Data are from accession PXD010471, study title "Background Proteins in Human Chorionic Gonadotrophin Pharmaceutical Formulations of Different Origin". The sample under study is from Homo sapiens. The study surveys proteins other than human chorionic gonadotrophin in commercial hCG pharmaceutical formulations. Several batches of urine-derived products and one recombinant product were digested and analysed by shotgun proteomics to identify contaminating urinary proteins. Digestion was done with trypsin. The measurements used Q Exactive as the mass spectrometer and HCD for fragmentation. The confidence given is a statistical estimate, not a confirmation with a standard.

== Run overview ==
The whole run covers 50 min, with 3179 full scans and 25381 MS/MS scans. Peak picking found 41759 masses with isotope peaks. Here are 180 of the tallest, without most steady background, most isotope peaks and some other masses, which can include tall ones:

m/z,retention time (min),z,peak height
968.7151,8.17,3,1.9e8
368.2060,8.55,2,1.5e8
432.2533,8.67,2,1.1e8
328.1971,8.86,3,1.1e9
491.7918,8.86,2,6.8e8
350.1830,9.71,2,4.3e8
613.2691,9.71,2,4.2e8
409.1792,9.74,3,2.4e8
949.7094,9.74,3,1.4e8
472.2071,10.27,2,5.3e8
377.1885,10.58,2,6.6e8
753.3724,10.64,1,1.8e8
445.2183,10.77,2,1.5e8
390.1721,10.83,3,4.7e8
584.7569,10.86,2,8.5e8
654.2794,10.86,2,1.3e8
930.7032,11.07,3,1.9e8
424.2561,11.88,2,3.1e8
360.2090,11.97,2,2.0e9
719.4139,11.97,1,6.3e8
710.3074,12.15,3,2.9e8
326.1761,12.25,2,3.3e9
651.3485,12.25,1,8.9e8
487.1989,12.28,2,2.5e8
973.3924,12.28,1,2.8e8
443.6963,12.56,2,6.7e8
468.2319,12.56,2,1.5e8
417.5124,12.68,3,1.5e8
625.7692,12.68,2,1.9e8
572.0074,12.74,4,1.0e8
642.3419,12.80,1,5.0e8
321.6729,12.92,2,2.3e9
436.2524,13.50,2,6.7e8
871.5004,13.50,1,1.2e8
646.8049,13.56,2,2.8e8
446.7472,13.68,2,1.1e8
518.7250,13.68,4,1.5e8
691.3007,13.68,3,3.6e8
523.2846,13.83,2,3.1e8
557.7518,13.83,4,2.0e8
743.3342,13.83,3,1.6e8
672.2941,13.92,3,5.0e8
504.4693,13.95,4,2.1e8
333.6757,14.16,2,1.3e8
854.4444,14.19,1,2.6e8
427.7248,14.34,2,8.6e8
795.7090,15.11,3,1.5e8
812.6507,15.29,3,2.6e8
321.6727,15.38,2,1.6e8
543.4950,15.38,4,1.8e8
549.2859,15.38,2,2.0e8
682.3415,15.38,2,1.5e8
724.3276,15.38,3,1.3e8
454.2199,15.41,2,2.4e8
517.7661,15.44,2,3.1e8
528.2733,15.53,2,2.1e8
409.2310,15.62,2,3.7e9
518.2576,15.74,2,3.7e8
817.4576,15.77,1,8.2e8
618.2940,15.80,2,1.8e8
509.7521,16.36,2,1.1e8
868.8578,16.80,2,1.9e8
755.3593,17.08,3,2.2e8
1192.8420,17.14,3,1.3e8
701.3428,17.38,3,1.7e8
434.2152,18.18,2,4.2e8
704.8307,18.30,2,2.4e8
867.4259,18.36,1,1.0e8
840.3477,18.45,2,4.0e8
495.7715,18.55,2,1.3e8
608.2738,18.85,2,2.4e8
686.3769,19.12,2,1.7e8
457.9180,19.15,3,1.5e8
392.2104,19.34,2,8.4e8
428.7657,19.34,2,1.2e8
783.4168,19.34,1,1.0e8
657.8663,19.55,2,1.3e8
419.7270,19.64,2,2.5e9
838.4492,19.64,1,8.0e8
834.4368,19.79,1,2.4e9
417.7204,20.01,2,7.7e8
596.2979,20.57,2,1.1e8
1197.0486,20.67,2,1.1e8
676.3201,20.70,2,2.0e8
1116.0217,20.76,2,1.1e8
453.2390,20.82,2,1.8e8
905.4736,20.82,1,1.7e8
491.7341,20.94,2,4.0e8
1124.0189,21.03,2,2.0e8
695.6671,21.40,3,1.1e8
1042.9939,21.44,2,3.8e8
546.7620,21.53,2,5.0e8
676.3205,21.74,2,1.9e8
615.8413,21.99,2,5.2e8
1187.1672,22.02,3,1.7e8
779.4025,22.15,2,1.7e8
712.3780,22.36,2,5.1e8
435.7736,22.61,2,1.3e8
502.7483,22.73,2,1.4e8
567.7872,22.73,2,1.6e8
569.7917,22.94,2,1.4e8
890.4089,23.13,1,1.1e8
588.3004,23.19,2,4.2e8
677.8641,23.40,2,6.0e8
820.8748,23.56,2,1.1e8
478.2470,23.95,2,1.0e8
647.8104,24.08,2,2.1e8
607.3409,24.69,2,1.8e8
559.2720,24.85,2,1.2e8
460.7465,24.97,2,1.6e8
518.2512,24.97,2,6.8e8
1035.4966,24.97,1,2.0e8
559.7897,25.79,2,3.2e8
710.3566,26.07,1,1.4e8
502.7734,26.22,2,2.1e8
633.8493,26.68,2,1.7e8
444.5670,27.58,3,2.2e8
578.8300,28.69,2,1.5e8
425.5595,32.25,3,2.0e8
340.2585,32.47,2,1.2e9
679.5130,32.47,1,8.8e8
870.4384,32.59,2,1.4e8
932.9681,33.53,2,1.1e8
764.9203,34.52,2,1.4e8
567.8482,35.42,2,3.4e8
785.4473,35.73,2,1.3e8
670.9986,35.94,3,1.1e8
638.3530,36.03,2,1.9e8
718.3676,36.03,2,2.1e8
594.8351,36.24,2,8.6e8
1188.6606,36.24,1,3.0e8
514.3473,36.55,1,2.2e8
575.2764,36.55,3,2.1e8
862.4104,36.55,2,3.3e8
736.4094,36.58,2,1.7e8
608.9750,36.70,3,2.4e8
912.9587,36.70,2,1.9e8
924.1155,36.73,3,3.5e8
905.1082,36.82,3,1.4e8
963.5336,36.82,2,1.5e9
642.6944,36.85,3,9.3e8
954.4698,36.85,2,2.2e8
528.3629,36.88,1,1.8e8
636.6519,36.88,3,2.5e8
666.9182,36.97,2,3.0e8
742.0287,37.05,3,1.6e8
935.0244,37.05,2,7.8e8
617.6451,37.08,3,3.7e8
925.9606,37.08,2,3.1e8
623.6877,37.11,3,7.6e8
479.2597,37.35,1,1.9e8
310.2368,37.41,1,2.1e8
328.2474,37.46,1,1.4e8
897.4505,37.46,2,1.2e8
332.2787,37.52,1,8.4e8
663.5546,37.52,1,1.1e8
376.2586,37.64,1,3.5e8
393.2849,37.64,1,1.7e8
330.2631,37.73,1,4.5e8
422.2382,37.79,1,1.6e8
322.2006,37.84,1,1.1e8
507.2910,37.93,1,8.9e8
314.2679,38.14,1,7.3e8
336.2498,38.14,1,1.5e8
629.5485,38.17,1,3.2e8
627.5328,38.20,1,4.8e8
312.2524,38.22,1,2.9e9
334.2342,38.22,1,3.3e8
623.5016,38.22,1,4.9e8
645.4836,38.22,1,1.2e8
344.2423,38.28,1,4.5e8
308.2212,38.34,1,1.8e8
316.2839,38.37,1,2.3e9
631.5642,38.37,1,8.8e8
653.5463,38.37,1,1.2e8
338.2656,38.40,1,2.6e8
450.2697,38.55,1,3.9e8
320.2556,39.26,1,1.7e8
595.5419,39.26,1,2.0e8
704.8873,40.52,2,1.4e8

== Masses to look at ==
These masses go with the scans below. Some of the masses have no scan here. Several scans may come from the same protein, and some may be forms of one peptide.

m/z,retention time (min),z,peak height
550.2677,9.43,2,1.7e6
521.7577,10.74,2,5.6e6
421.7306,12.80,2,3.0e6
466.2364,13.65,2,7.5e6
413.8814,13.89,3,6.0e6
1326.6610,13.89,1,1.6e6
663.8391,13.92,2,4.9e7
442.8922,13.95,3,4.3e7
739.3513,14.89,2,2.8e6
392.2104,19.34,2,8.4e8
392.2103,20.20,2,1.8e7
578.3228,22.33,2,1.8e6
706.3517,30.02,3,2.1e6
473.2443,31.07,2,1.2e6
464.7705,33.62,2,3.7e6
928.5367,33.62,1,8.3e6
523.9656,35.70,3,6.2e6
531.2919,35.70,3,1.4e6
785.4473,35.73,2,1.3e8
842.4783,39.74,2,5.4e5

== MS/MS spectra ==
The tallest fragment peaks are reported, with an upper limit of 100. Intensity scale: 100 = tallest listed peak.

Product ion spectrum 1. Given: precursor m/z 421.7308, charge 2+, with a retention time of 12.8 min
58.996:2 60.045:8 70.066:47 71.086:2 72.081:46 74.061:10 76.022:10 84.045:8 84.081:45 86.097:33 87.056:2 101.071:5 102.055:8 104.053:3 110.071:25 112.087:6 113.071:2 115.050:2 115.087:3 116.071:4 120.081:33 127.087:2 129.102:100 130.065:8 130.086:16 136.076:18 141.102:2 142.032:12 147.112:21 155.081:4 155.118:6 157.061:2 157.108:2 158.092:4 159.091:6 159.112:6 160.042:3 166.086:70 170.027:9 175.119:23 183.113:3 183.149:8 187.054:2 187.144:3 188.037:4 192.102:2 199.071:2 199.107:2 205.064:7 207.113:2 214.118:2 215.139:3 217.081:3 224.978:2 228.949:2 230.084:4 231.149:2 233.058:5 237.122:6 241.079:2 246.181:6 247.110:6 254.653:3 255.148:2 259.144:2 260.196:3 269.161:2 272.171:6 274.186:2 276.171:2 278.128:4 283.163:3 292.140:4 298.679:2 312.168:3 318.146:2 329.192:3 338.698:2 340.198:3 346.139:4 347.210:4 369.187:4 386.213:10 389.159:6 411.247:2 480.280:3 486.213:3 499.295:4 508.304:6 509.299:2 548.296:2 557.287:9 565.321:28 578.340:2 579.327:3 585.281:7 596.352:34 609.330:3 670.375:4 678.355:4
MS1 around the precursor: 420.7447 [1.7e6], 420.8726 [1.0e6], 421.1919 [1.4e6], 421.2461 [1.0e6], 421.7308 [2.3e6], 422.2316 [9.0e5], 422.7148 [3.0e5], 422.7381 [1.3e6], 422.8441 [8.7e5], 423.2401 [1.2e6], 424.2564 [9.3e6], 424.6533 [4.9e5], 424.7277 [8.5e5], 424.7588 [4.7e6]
Candidate: VM[Oxidation]PLGPGR
Confidence: favoured
Also possible: none
What each peak is:
imm(P) 70.066
imm(V) 72.081
imm(L/I) 86.097
imm(M) 104.053
imm(R-17) 112.087
y1-18 157.108
y1-17 158.092
y1 175.119
b2-64 183.113
b2 247.110
y6^2 298.679
y3-17 312.168
y3 329.192
y4-17 369.187
y4 386.213
y5 499.295
y6-17 579.327
y6 596.352

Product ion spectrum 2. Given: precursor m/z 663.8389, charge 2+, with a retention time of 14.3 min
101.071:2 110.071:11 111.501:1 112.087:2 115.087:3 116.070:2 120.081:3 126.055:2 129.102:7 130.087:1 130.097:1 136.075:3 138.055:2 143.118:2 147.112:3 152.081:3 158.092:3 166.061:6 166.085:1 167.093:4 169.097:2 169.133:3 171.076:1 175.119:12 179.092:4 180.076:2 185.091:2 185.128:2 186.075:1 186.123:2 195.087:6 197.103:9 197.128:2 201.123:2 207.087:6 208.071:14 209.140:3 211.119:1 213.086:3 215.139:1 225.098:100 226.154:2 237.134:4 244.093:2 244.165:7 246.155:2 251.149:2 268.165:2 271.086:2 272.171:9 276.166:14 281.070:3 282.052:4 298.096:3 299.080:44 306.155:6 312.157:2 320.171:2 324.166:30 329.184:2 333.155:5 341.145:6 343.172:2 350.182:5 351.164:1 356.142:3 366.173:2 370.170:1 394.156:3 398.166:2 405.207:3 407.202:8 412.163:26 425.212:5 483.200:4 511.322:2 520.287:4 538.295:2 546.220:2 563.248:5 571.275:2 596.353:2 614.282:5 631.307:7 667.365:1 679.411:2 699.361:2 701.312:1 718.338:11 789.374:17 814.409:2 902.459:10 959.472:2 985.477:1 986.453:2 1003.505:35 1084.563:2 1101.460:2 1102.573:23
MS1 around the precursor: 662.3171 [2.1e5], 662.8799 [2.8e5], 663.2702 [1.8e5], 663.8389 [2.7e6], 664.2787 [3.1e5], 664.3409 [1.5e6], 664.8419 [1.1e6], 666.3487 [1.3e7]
Candidate: SHVTLASPEETR
Confidence: secure
Also possible: none
What each peak is:
imm(H) 110.071
imm(R-17) 112.087
y1-17 158.092
y1 175.119
int. SP 185.091
int. LA 185.128
a2 197.103
int. TL-18 197.128
int. VT 201.123
b2-18 207.087
int. HV-28 209.140
int. TL 215.139
b2 225.098
int. HV 237.134
y2 276.166
b3-18 306.155
b3 324.166
int. PEE 356.142
y3 405.207
b4-18 407.202
b4 425.212
b5-18 520.287
b5 538.295
y5-17 614.282
y5 631.307
y6-17 701.312
y6 718.338
y7 789.374
y8 902.459
y9 1003.505
y10-18 1084.563
y10 1102.573

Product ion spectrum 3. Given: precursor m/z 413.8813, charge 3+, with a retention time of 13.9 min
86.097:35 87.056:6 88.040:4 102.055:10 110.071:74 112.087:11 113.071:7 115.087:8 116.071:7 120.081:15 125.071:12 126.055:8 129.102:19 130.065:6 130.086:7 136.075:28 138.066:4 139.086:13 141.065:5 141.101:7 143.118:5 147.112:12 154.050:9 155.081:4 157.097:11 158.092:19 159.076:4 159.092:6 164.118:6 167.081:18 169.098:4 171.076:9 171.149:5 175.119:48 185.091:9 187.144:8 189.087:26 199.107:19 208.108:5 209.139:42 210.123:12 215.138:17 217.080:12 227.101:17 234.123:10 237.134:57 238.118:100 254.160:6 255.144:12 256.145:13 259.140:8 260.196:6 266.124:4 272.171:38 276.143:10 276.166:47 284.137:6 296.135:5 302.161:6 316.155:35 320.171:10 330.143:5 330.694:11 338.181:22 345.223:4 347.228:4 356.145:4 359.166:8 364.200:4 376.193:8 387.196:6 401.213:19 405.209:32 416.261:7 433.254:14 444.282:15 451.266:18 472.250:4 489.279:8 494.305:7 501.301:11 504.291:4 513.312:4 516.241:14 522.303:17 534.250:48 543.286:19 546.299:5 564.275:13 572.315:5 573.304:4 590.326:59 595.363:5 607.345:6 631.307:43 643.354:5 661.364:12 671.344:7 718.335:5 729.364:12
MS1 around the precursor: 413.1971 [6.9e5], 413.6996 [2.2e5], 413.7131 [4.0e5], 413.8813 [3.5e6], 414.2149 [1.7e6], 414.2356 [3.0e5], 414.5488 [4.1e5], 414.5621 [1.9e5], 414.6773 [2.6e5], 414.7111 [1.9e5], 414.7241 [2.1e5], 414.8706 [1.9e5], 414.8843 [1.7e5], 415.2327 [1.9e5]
Relative to scan 2, this peptide measures about 87.04 Da lighter. The two peak together, so the shorter may have broken off the longer in the ion source. Shared peaks include that scan's y1, y2, y3, y5 and y6. Moved by the same mass: that scan's b5 to 451.266 (b4 here).
Candidate: HVTLASPEETR
Confidence: secure
Also possible: none
What each peak is:
imm(L/I) 86.097
imm(E) 102.055
imm(H) 110.071
imm(R-17) 112.087
int. AS-18 141.065
int. SP-28 157.097
y1-17 158.092
int. AS 159.076
int. SP-18 167.081
y1 175.119
int. SP 185.091
int. TL-28 187.144
int. PE-28 199.107
a2 209.139
int. TL 215.138
int. PE 227.101
b2 237.134
y2-17 259.140
y2 276.166
y5^2 316.155
b3-18 320.171
b3 338.181
int. PEE 356.145
y3-18 387.196
y3 405.209
b4-18 433.254
b4 451.266
a5 494.305
b5-18 504.291
y4-18 516.241
b5 522.303
y4 534.250
y5 631.307
y6 718.335

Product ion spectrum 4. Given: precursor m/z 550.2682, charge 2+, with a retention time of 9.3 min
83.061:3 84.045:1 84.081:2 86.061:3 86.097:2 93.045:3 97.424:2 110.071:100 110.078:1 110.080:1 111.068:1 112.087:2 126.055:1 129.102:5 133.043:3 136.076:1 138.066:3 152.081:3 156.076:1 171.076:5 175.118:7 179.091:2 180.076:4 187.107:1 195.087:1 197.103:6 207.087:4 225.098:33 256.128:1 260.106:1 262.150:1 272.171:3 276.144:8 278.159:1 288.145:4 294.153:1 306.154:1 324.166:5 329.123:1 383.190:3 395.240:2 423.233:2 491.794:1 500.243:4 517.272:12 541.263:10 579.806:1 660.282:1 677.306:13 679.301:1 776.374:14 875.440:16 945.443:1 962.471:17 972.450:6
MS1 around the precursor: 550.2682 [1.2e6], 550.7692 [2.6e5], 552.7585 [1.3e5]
Candidate: HSVVC[Carbamidomethyl]PASSR
Confidence: secure
Also possible: none
What each peak is:
imm(H) 110.071
imm(R-17) 112.087
imm(C(cam)) 133.043
y1 175.118
int. SV 187.107
a2 197.103
b2-18 207.087
b2 225.098
int. PAS 256.128
int. VC[Carbamidomethyl] 260.106
y2 262.150
b3-18 306.154
b3 324.166
a4 395.240
b4 423.233
y5-17 500.243
y5 517.272
prec-18^2 541.263
y6-17 660.282
y6 677.306
y7 776.374
y8 875.440
y9-17 945.443
y9 962.471

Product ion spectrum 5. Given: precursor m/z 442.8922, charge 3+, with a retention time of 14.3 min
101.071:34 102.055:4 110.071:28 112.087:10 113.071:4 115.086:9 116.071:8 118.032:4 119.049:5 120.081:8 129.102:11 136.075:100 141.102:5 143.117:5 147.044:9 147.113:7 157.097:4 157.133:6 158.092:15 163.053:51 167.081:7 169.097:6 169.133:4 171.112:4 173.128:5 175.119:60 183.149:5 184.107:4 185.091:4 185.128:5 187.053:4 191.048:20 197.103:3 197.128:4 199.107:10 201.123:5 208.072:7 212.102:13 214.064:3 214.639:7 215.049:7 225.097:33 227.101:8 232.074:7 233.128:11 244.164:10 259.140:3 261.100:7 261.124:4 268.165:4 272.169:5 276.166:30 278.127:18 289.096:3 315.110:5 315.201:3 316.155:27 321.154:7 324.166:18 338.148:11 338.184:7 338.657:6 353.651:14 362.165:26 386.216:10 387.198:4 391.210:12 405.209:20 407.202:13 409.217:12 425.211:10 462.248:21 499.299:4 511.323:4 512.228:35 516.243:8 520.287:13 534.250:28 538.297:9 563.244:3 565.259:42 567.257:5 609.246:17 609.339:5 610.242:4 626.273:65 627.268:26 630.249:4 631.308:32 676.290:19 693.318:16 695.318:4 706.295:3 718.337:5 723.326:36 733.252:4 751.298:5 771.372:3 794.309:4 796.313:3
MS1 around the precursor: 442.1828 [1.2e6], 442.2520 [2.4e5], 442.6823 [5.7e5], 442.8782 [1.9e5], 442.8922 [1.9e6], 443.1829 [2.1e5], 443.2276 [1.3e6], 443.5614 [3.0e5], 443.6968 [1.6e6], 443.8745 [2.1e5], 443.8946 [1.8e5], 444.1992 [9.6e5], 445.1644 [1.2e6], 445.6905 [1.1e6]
The same neutral mass as scan 2, in a different charge state and at about the same time. Shared peaks include scan 2's b3, b4, b5, y1, y2, y3, y5 and y6.
Candidate: SHVTLASPEETR
Confidence: secure
Also possible: none
What each peak is:
imm(E) 102.055
imm(H) 110.071
imm(R-17) 112.087
y1-17 158.092
y1 175.119
a2 197.103
b2 225.097
y2-17 259.140
y2 276.166
y5^2 316.155
b3 324.166
int. HVT 338.184
y3-18 387.198
y3 405.209
b4-18 407.202
b4 425.211
y4-18 516.243
b5-18 520.287
y4 534.250
b5 538.297
b6 609.339
y5 631.308
y6 718.337

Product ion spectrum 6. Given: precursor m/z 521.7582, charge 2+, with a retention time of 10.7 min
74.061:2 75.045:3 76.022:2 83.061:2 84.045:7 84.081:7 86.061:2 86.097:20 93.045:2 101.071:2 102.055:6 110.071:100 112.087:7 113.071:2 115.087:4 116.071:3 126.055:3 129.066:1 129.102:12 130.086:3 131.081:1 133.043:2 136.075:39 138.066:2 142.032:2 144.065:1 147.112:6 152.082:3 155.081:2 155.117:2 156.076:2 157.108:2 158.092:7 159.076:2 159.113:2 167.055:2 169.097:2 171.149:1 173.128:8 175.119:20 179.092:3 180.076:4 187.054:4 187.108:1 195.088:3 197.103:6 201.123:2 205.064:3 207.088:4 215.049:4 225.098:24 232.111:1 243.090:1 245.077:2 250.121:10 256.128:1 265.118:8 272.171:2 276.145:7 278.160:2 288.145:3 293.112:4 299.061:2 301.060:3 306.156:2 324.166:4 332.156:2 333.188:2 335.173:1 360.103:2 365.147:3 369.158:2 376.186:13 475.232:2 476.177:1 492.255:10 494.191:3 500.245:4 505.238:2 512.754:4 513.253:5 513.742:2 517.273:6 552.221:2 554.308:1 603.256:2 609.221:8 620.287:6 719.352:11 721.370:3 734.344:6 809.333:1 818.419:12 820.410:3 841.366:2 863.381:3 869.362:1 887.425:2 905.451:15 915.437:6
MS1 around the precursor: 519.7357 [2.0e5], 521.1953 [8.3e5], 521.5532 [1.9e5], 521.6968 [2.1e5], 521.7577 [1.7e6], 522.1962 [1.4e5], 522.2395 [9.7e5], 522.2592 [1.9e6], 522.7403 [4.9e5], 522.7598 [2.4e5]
Against scan 4, the neutral mass is about 57.02 Da lighter. The peaks in common include scan 4's b2, b3, y1 and y5. Shifted by that mass: that scan's y6 to 620.287, y7 to 719.352, y8 to 818.419, y9 to 905.451.
Candidate: HSVVCPASSR
Confidence: secure
Also possible: none
What each peak is:
imm(H) 110.071
imm(R-17) 112.087
int. AS-28 131.081
y1-18 157.108
y1-17 158.092
int. AS 159.076
int. SV-28 159.113
int. PA 169.097
y1 175.119
int. SV 187.108
a2 197.103
b2-18 207.088
b2 225.098
int. PAS 256.128
b3-18 306.156
b3 324.166
y3-17 332.156
y5-17 500.245
prec-18^2 512.754
prec-18^2 isotope 513.253
y5 517.273
y6-17 603.256
y6 620.287
y7 719.352
y8 818.419
y9 905.451

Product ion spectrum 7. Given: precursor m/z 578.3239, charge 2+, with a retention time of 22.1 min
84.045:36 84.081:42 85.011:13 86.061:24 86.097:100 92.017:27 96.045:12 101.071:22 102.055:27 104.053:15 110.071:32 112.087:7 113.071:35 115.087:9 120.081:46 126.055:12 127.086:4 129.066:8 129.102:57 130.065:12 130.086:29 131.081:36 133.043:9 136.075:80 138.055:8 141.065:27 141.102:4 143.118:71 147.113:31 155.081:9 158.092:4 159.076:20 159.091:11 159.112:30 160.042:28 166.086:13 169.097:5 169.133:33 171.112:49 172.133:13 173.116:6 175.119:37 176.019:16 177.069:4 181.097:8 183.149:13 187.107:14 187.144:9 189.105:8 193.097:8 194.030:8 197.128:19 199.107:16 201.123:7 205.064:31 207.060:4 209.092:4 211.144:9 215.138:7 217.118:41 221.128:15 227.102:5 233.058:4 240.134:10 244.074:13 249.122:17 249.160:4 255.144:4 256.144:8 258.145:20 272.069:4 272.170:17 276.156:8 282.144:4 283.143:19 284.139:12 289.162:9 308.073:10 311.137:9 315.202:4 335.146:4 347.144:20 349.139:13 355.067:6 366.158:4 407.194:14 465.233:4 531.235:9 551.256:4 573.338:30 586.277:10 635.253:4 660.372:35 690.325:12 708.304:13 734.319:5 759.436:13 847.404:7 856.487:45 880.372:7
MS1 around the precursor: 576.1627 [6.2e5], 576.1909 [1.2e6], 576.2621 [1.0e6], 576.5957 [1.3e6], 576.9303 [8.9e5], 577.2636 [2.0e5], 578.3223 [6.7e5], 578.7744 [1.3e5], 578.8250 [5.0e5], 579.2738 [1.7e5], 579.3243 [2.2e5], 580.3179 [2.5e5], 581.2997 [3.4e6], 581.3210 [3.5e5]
Candidate: GIEPVSPTSLR
Confidence: secure
Also possible: none
What each peak is:
imm(E-18) 84.045
imm(L/I) 86.097
imm(E) 102.055
imm(R-17) 112.087
a2 143.118
y1-17 158.092
b2 171.112
y1 175.119
b3-18 282.144
y5 573.338
y6 660.372
y7 759.436
y8 856.487

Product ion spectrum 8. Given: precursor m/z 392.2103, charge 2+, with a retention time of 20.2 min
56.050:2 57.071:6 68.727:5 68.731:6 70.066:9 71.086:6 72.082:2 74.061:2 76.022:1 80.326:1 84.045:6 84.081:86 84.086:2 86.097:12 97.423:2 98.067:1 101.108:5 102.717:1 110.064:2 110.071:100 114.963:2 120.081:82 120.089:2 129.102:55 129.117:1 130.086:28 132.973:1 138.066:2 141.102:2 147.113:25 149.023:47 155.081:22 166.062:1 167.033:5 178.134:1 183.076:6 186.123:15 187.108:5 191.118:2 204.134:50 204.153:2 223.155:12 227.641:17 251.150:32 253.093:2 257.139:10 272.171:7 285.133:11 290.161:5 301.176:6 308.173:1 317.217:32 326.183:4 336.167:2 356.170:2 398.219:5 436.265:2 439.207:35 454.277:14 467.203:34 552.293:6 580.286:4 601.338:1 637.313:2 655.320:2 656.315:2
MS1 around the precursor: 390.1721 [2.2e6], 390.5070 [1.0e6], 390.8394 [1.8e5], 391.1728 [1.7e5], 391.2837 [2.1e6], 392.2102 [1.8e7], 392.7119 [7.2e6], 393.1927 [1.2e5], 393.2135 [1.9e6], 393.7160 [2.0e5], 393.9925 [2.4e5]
Candidate: unknown

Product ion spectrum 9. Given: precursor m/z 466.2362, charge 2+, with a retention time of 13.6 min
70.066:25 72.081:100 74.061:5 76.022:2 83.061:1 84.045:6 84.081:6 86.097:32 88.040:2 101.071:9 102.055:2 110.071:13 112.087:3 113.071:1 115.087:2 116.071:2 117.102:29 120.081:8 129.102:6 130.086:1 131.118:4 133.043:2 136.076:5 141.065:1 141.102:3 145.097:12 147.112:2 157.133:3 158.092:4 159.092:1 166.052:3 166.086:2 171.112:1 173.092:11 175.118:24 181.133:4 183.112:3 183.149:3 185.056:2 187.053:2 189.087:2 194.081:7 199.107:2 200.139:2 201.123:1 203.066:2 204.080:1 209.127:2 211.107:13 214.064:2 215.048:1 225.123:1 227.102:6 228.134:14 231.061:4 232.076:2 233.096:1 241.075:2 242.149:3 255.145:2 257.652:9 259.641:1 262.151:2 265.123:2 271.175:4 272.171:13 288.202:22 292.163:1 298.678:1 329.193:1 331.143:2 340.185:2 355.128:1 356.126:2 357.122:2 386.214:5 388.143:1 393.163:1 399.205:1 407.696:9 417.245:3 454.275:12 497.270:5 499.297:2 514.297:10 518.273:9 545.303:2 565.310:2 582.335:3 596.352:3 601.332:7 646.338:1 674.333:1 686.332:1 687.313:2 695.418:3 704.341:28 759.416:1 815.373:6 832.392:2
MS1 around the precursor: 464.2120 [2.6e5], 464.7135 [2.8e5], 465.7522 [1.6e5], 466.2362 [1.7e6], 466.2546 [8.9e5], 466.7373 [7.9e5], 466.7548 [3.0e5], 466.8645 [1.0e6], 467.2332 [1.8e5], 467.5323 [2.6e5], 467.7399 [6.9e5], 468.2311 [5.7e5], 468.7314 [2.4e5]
Candidate: VQCSPELR
Confidence: secure
Also possible: none
What each peak is:
imm(P) 70.066
imm(V) 72.081
imm(E-18) 84.045
imm(L/I) 86.097
imm(Q) 101.071
imm(E) 102.055
imm(R-17) 112.087
y1-17 158.092
y1 175.118
int. PE-28 199.107
a2 200.139
int. QC-28 204.080
b2-17 211.107
int. PE 227.102
b2 228.134
int. QC 232.076
y4^2 257.652
y2-17 271.175
y2 288.202
y5-18^2 292.163
b3 331.143
int. PEL 340.185
y7-18^2 407.696
y3 417.245
y4-17 497.270
y4 514.297
y5 601.332
y6-18 686.332
y6-17 687.313
y6 704.341
y7-17 815.373
y7 832.392

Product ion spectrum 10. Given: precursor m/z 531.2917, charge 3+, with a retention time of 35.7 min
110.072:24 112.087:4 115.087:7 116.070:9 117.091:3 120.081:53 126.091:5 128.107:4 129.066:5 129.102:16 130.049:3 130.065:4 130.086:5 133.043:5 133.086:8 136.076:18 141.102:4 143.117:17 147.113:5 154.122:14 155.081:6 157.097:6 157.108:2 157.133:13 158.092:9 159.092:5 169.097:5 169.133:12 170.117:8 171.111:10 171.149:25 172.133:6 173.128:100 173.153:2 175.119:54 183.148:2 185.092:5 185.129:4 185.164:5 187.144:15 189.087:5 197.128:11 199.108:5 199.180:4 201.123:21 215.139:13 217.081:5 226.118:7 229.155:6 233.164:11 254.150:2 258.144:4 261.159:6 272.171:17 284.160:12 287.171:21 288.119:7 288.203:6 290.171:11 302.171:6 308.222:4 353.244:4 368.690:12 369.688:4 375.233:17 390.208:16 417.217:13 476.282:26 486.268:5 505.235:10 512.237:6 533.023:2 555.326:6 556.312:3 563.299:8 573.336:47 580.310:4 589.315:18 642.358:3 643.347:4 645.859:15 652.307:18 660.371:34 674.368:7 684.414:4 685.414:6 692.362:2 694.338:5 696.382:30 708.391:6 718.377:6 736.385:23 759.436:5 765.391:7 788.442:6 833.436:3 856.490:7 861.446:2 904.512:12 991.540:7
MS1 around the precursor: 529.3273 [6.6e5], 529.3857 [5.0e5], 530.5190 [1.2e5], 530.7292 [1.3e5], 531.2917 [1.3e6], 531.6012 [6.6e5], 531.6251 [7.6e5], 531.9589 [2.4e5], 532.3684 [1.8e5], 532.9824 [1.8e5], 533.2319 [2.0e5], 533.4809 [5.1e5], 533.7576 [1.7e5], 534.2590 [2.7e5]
Compared with scan 7, this peptide measures about 436.22 Da heavier. The peaks in common include scan 7's y1, y5, y6, y7 and y8.
Candidate: SLTLGIEPVSPTSLR, carrying a sodium ion in place of a proton (+21.982 Da) at an undetermined site
Confidence: probable
Also possible: none
What each peak is:
imm(R-17) 112.087
int. LG-28 143.117
int. SP-28 157.097
y1-18 157.108
y1-17 158.092
int. PV-28 169.133
int. LG 171.111
a2 173.128
y1 175.119
int. SP 185.092
int. LT-28 187.144
int. TS 189.087
int. PV 197.128
int. PT 199.108
b2 201.123
int. LT 215.139
b3-18 284.160
y5^2 287.171
y2 288.203
b3 302.171
y3 375.233
y4 476.282
y5-18 555.326
y5-17 556.312
y5 573.336
y11-18^2 580.310
y11^2 589.315
y6-18 642.358
y6-17 643.347
y12^2 645.859
y6 660.371
y13^2 696.382
a7 708.391
b7-18 718.377
b7 736.385
y7 759.436
b8 833.436
y8 856.490

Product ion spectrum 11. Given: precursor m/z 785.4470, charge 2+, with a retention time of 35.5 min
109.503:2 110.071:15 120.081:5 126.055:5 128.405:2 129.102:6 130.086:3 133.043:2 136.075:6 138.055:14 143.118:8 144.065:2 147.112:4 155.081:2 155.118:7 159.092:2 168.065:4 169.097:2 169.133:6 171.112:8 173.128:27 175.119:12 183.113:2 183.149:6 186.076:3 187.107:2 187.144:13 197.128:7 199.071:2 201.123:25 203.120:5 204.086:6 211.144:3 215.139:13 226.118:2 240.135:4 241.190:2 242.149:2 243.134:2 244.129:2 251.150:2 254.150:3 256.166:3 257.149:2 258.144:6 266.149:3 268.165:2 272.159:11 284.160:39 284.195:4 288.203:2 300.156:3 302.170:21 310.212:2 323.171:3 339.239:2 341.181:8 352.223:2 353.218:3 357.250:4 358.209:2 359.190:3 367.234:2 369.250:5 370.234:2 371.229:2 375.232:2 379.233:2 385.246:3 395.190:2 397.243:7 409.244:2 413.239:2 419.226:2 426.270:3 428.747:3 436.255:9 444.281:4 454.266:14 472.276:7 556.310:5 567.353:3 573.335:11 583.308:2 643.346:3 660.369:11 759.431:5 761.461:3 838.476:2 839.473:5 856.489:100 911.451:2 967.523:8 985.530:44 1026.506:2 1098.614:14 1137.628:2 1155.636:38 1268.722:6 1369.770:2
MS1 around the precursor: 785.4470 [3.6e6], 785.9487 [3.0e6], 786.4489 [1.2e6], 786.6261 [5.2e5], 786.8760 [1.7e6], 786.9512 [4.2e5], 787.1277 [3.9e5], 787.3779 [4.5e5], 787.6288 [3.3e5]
Compared with scan 10, this peptide measures about 21.97 Da lighter. The peaks in common include scan 10's b3, y1, y2, y3, y5, y6, y7 and y8.
Candidate: SLTLGIEPVSPTSLR
Confidence: secure
Also possible: none
What each peak is:
int. LG-28 143.118
int. VS-18 169.097
int. PV-28 169.133
int. LG 171.112
a2 173.128
y1 175.119
b2-18 183.113
int. VS 187.107
int. LT-28 187.144
int. PV 197.128
b2 201.123
int. LT 215.139
int. IE 243.134
int. TLG-18 254.150
int. TLG 272.159
b3-18 284.160
int. LGI 284.195
y2 288.203
int. GIE 300.156
b3 302.170
y3-17 358.209
y3 375.232
int. LTLG 385.246
b4-18 397.243
int. LGIE 413.239
y8^2 428.747
a5 444.281
b5-18 454.266
b5 472.276
y5-17 556.310
b6-18 567.353
y5 573.335
y6-17 643.346
y6 660.369
y7 759.431
y8-18 838.476
y8 856.489
y9-18 967.523
y9 985.530
y10 1098.614
y11-18 1137.628
y11 1155.636
y12 1268.722
y13 1369.770

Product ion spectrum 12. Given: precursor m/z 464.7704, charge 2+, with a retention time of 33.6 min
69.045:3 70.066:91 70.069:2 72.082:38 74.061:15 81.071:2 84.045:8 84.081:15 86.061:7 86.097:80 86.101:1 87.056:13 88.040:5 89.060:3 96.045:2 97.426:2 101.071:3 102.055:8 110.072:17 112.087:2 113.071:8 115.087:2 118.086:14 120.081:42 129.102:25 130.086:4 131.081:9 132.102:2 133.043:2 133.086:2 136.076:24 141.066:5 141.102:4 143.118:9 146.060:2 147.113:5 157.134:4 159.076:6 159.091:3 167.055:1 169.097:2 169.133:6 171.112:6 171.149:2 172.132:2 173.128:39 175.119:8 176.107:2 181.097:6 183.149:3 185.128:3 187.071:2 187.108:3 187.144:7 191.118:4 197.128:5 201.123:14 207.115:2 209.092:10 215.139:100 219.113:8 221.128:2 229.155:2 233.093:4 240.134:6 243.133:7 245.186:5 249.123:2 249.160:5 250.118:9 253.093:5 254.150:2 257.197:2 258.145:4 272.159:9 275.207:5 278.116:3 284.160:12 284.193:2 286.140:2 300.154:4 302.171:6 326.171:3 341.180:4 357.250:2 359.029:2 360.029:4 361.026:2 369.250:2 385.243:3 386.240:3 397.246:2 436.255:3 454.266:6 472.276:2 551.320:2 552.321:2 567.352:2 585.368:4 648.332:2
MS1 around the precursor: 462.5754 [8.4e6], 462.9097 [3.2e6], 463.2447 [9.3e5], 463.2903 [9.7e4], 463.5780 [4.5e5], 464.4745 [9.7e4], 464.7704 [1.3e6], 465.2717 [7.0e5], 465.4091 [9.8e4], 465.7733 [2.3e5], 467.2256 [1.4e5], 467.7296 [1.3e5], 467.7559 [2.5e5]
Relative to scan 11, the neutral mass is about 641.35 Da lighter. Shared peaks include scan 11's b2, b3 and b5. Shifted by that mass: that scan's y8 to 215.139 (y2 here).
Candidate: SLTLGIEPV
Confidence: secure
Also possible: none
What each peak is:
imm(P) 70.066
imm(V) 72.082
imm(T) 74.061
imm(E-18) 84.045
imm(L/I) 86.097
imm(E) 102.055
y1 118.086
int. LG-28 143.118
int. LG 171.112
a2 173.128
y2-18 197.128
b2 201.123
y2 215.139
int. IE 243.133
int. TLG-18 254.150
int. TLG 272.159
b3-18 284.160
int. GIE 300.154
b3 302.171
y3-18 326.171
int. LTLG 385.243
b4-18 397.246
b5-18 454.266
b5 472.276
b6-18 567.352

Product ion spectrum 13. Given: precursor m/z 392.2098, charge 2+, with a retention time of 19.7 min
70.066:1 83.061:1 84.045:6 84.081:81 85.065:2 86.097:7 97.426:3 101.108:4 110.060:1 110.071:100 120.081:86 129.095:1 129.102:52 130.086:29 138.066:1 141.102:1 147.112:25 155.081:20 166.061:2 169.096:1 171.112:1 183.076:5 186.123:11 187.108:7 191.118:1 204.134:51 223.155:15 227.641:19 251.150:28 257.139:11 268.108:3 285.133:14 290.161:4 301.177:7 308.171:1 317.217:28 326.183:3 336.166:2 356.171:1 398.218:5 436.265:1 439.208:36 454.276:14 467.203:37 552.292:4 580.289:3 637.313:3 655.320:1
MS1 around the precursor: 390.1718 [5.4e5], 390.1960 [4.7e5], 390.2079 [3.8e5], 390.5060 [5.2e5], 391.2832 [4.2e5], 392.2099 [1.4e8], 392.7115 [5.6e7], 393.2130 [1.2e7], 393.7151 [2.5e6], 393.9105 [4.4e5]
Candidate: not identified

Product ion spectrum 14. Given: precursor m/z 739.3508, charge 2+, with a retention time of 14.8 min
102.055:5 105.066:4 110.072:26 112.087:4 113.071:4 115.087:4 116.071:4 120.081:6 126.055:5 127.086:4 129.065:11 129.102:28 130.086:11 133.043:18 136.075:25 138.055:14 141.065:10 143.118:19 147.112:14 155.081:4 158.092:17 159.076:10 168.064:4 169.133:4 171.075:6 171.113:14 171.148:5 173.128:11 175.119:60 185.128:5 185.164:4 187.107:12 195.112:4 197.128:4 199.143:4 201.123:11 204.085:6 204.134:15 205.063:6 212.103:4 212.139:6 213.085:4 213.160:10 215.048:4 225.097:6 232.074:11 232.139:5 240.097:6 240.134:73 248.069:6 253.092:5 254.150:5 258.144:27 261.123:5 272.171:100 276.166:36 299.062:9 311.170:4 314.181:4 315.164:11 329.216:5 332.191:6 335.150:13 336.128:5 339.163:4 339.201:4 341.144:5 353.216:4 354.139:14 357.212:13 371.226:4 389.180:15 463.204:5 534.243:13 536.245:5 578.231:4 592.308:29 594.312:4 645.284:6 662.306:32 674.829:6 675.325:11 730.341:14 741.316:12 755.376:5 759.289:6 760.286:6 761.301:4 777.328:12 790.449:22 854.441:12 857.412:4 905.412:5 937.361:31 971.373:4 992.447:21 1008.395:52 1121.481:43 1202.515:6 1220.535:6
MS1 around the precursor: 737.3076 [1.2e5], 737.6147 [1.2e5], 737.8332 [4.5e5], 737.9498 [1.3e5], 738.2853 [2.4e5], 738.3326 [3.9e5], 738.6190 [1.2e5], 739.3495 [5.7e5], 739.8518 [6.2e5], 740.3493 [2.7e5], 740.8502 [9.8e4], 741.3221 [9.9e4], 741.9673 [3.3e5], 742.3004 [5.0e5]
Candidate: GTVVLAC[Carbamidomethyl]DQAQC[Carbamidomethyl]R
Confidence: secure
Also possible: none
What each peak is:
imm(R-17) 112.087
imm(C(cam)) 133.043
b2-18 141.065
y1-17 158.092
b2 159.076
y1 175.119
b3-18 240.134
b3 258.144
a4 329.216
y2 335.150
b4-18 339.201
b4 357.212
y3 463.204
y4 534.243
y5 662.306
prec-18^2 730.341
y6 777.328
y7 937.361
y8 1008.395
y9 1121.481

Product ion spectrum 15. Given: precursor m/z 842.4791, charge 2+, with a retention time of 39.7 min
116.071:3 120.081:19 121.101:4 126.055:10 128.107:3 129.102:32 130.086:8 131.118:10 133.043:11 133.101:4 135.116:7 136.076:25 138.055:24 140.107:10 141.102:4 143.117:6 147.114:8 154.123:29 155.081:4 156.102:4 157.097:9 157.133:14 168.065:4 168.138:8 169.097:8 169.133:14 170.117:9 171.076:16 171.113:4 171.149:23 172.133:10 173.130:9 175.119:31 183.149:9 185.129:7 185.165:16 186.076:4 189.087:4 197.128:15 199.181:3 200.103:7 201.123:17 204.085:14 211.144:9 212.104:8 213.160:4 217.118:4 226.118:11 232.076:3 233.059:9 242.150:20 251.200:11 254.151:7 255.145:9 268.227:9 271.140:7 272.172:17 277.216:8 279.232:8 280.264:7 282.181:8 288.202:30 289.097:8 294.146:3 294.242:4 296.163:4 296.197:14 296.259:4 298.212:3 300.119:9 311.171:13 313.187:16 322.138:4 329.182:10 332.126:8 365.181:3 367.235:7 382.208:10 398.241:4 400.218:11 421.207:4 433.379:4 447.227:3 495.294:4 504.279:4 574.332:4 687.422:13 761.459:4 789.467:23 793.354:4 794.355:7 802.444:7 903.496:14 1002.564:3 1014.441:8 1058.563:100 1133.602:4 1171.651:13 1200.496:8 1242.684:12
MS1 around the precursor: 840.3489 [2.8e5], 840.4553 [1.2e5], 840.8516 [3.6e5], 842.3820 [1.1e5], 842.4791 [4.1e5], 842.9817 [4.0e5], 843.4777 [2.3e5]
Candidate: LSLQALPGDLSGLFPR
Confidence: probable
Also possible: none
What each peak is:
imm(F) 120.081
a2 173.130
y1 175.119
b2 201.123
y2-17 255.145
y2 272.172
int. ALP 282.181
b3-18 296.197
int. SLQ-18 311.171
int. LQA 313.187
int. SLQ 329.182
int. SLQA 400.218
b5-18 495.294
y7 789.467
y10 1058.563
y11 1171.651
y12 1242.684

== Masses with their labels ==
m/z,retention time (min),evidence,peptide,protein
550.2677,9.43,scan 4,HSVVC[Carbamidomethyl]PASSR,LY6D
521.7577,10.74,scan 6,HSVVCPASSR,LY6D
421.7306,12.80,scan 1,VM[Oxidation]PLGPGR (uncertain),"VASN, if the peptide is right"
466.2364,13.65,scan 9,VQCSPELR,FZD7 (or a close relative)
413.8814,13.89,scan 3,HVTLASPEETR,VASN
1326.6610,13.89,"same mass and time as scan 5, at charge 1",SHVTLASPEETR,VASN
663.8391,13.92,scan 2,SHVTLASPEETR,VASN
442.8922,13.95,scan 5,SHVTLASPEETR,VASN
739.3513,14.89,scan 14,GTVVLAC[Carbamidomethyl]DQAQC[Carbamidomethyl]R,CPN2
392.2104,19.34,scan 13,not assigned,-
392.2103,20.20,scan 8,not assigned,-
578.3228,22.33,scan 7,GIEPVSPTSLR,VASN
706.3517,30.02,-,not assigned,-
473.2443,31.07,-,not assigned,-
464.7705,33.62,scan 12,SLTLGIEPV,VASN
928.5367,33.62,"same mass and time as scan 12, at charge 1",SLTLGIEPV,VASN
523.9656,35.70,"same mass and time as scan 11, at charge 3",SLTLGIEPVSPTSLR,VASN
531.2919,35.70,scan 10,SLTLGIEPVSPTSLR with a sodium ion in place of a proton (+21.982 Da) (unlocalised),VASN
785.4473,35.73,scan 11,SLTLGIEPVSPTSLR,VASN
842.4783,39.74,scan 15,LSLQALPGDLSGLFPR,VASN

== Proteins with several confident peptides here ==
- Scans 2, 3, 5, 7, 10, 11, 12 and 15: 6 peptides of Vasorin (VASN, Q6EMK4). These scans cover residues 274-289, 316-327 and 463-477 of its 673 residues. Scan 1 may belong here too.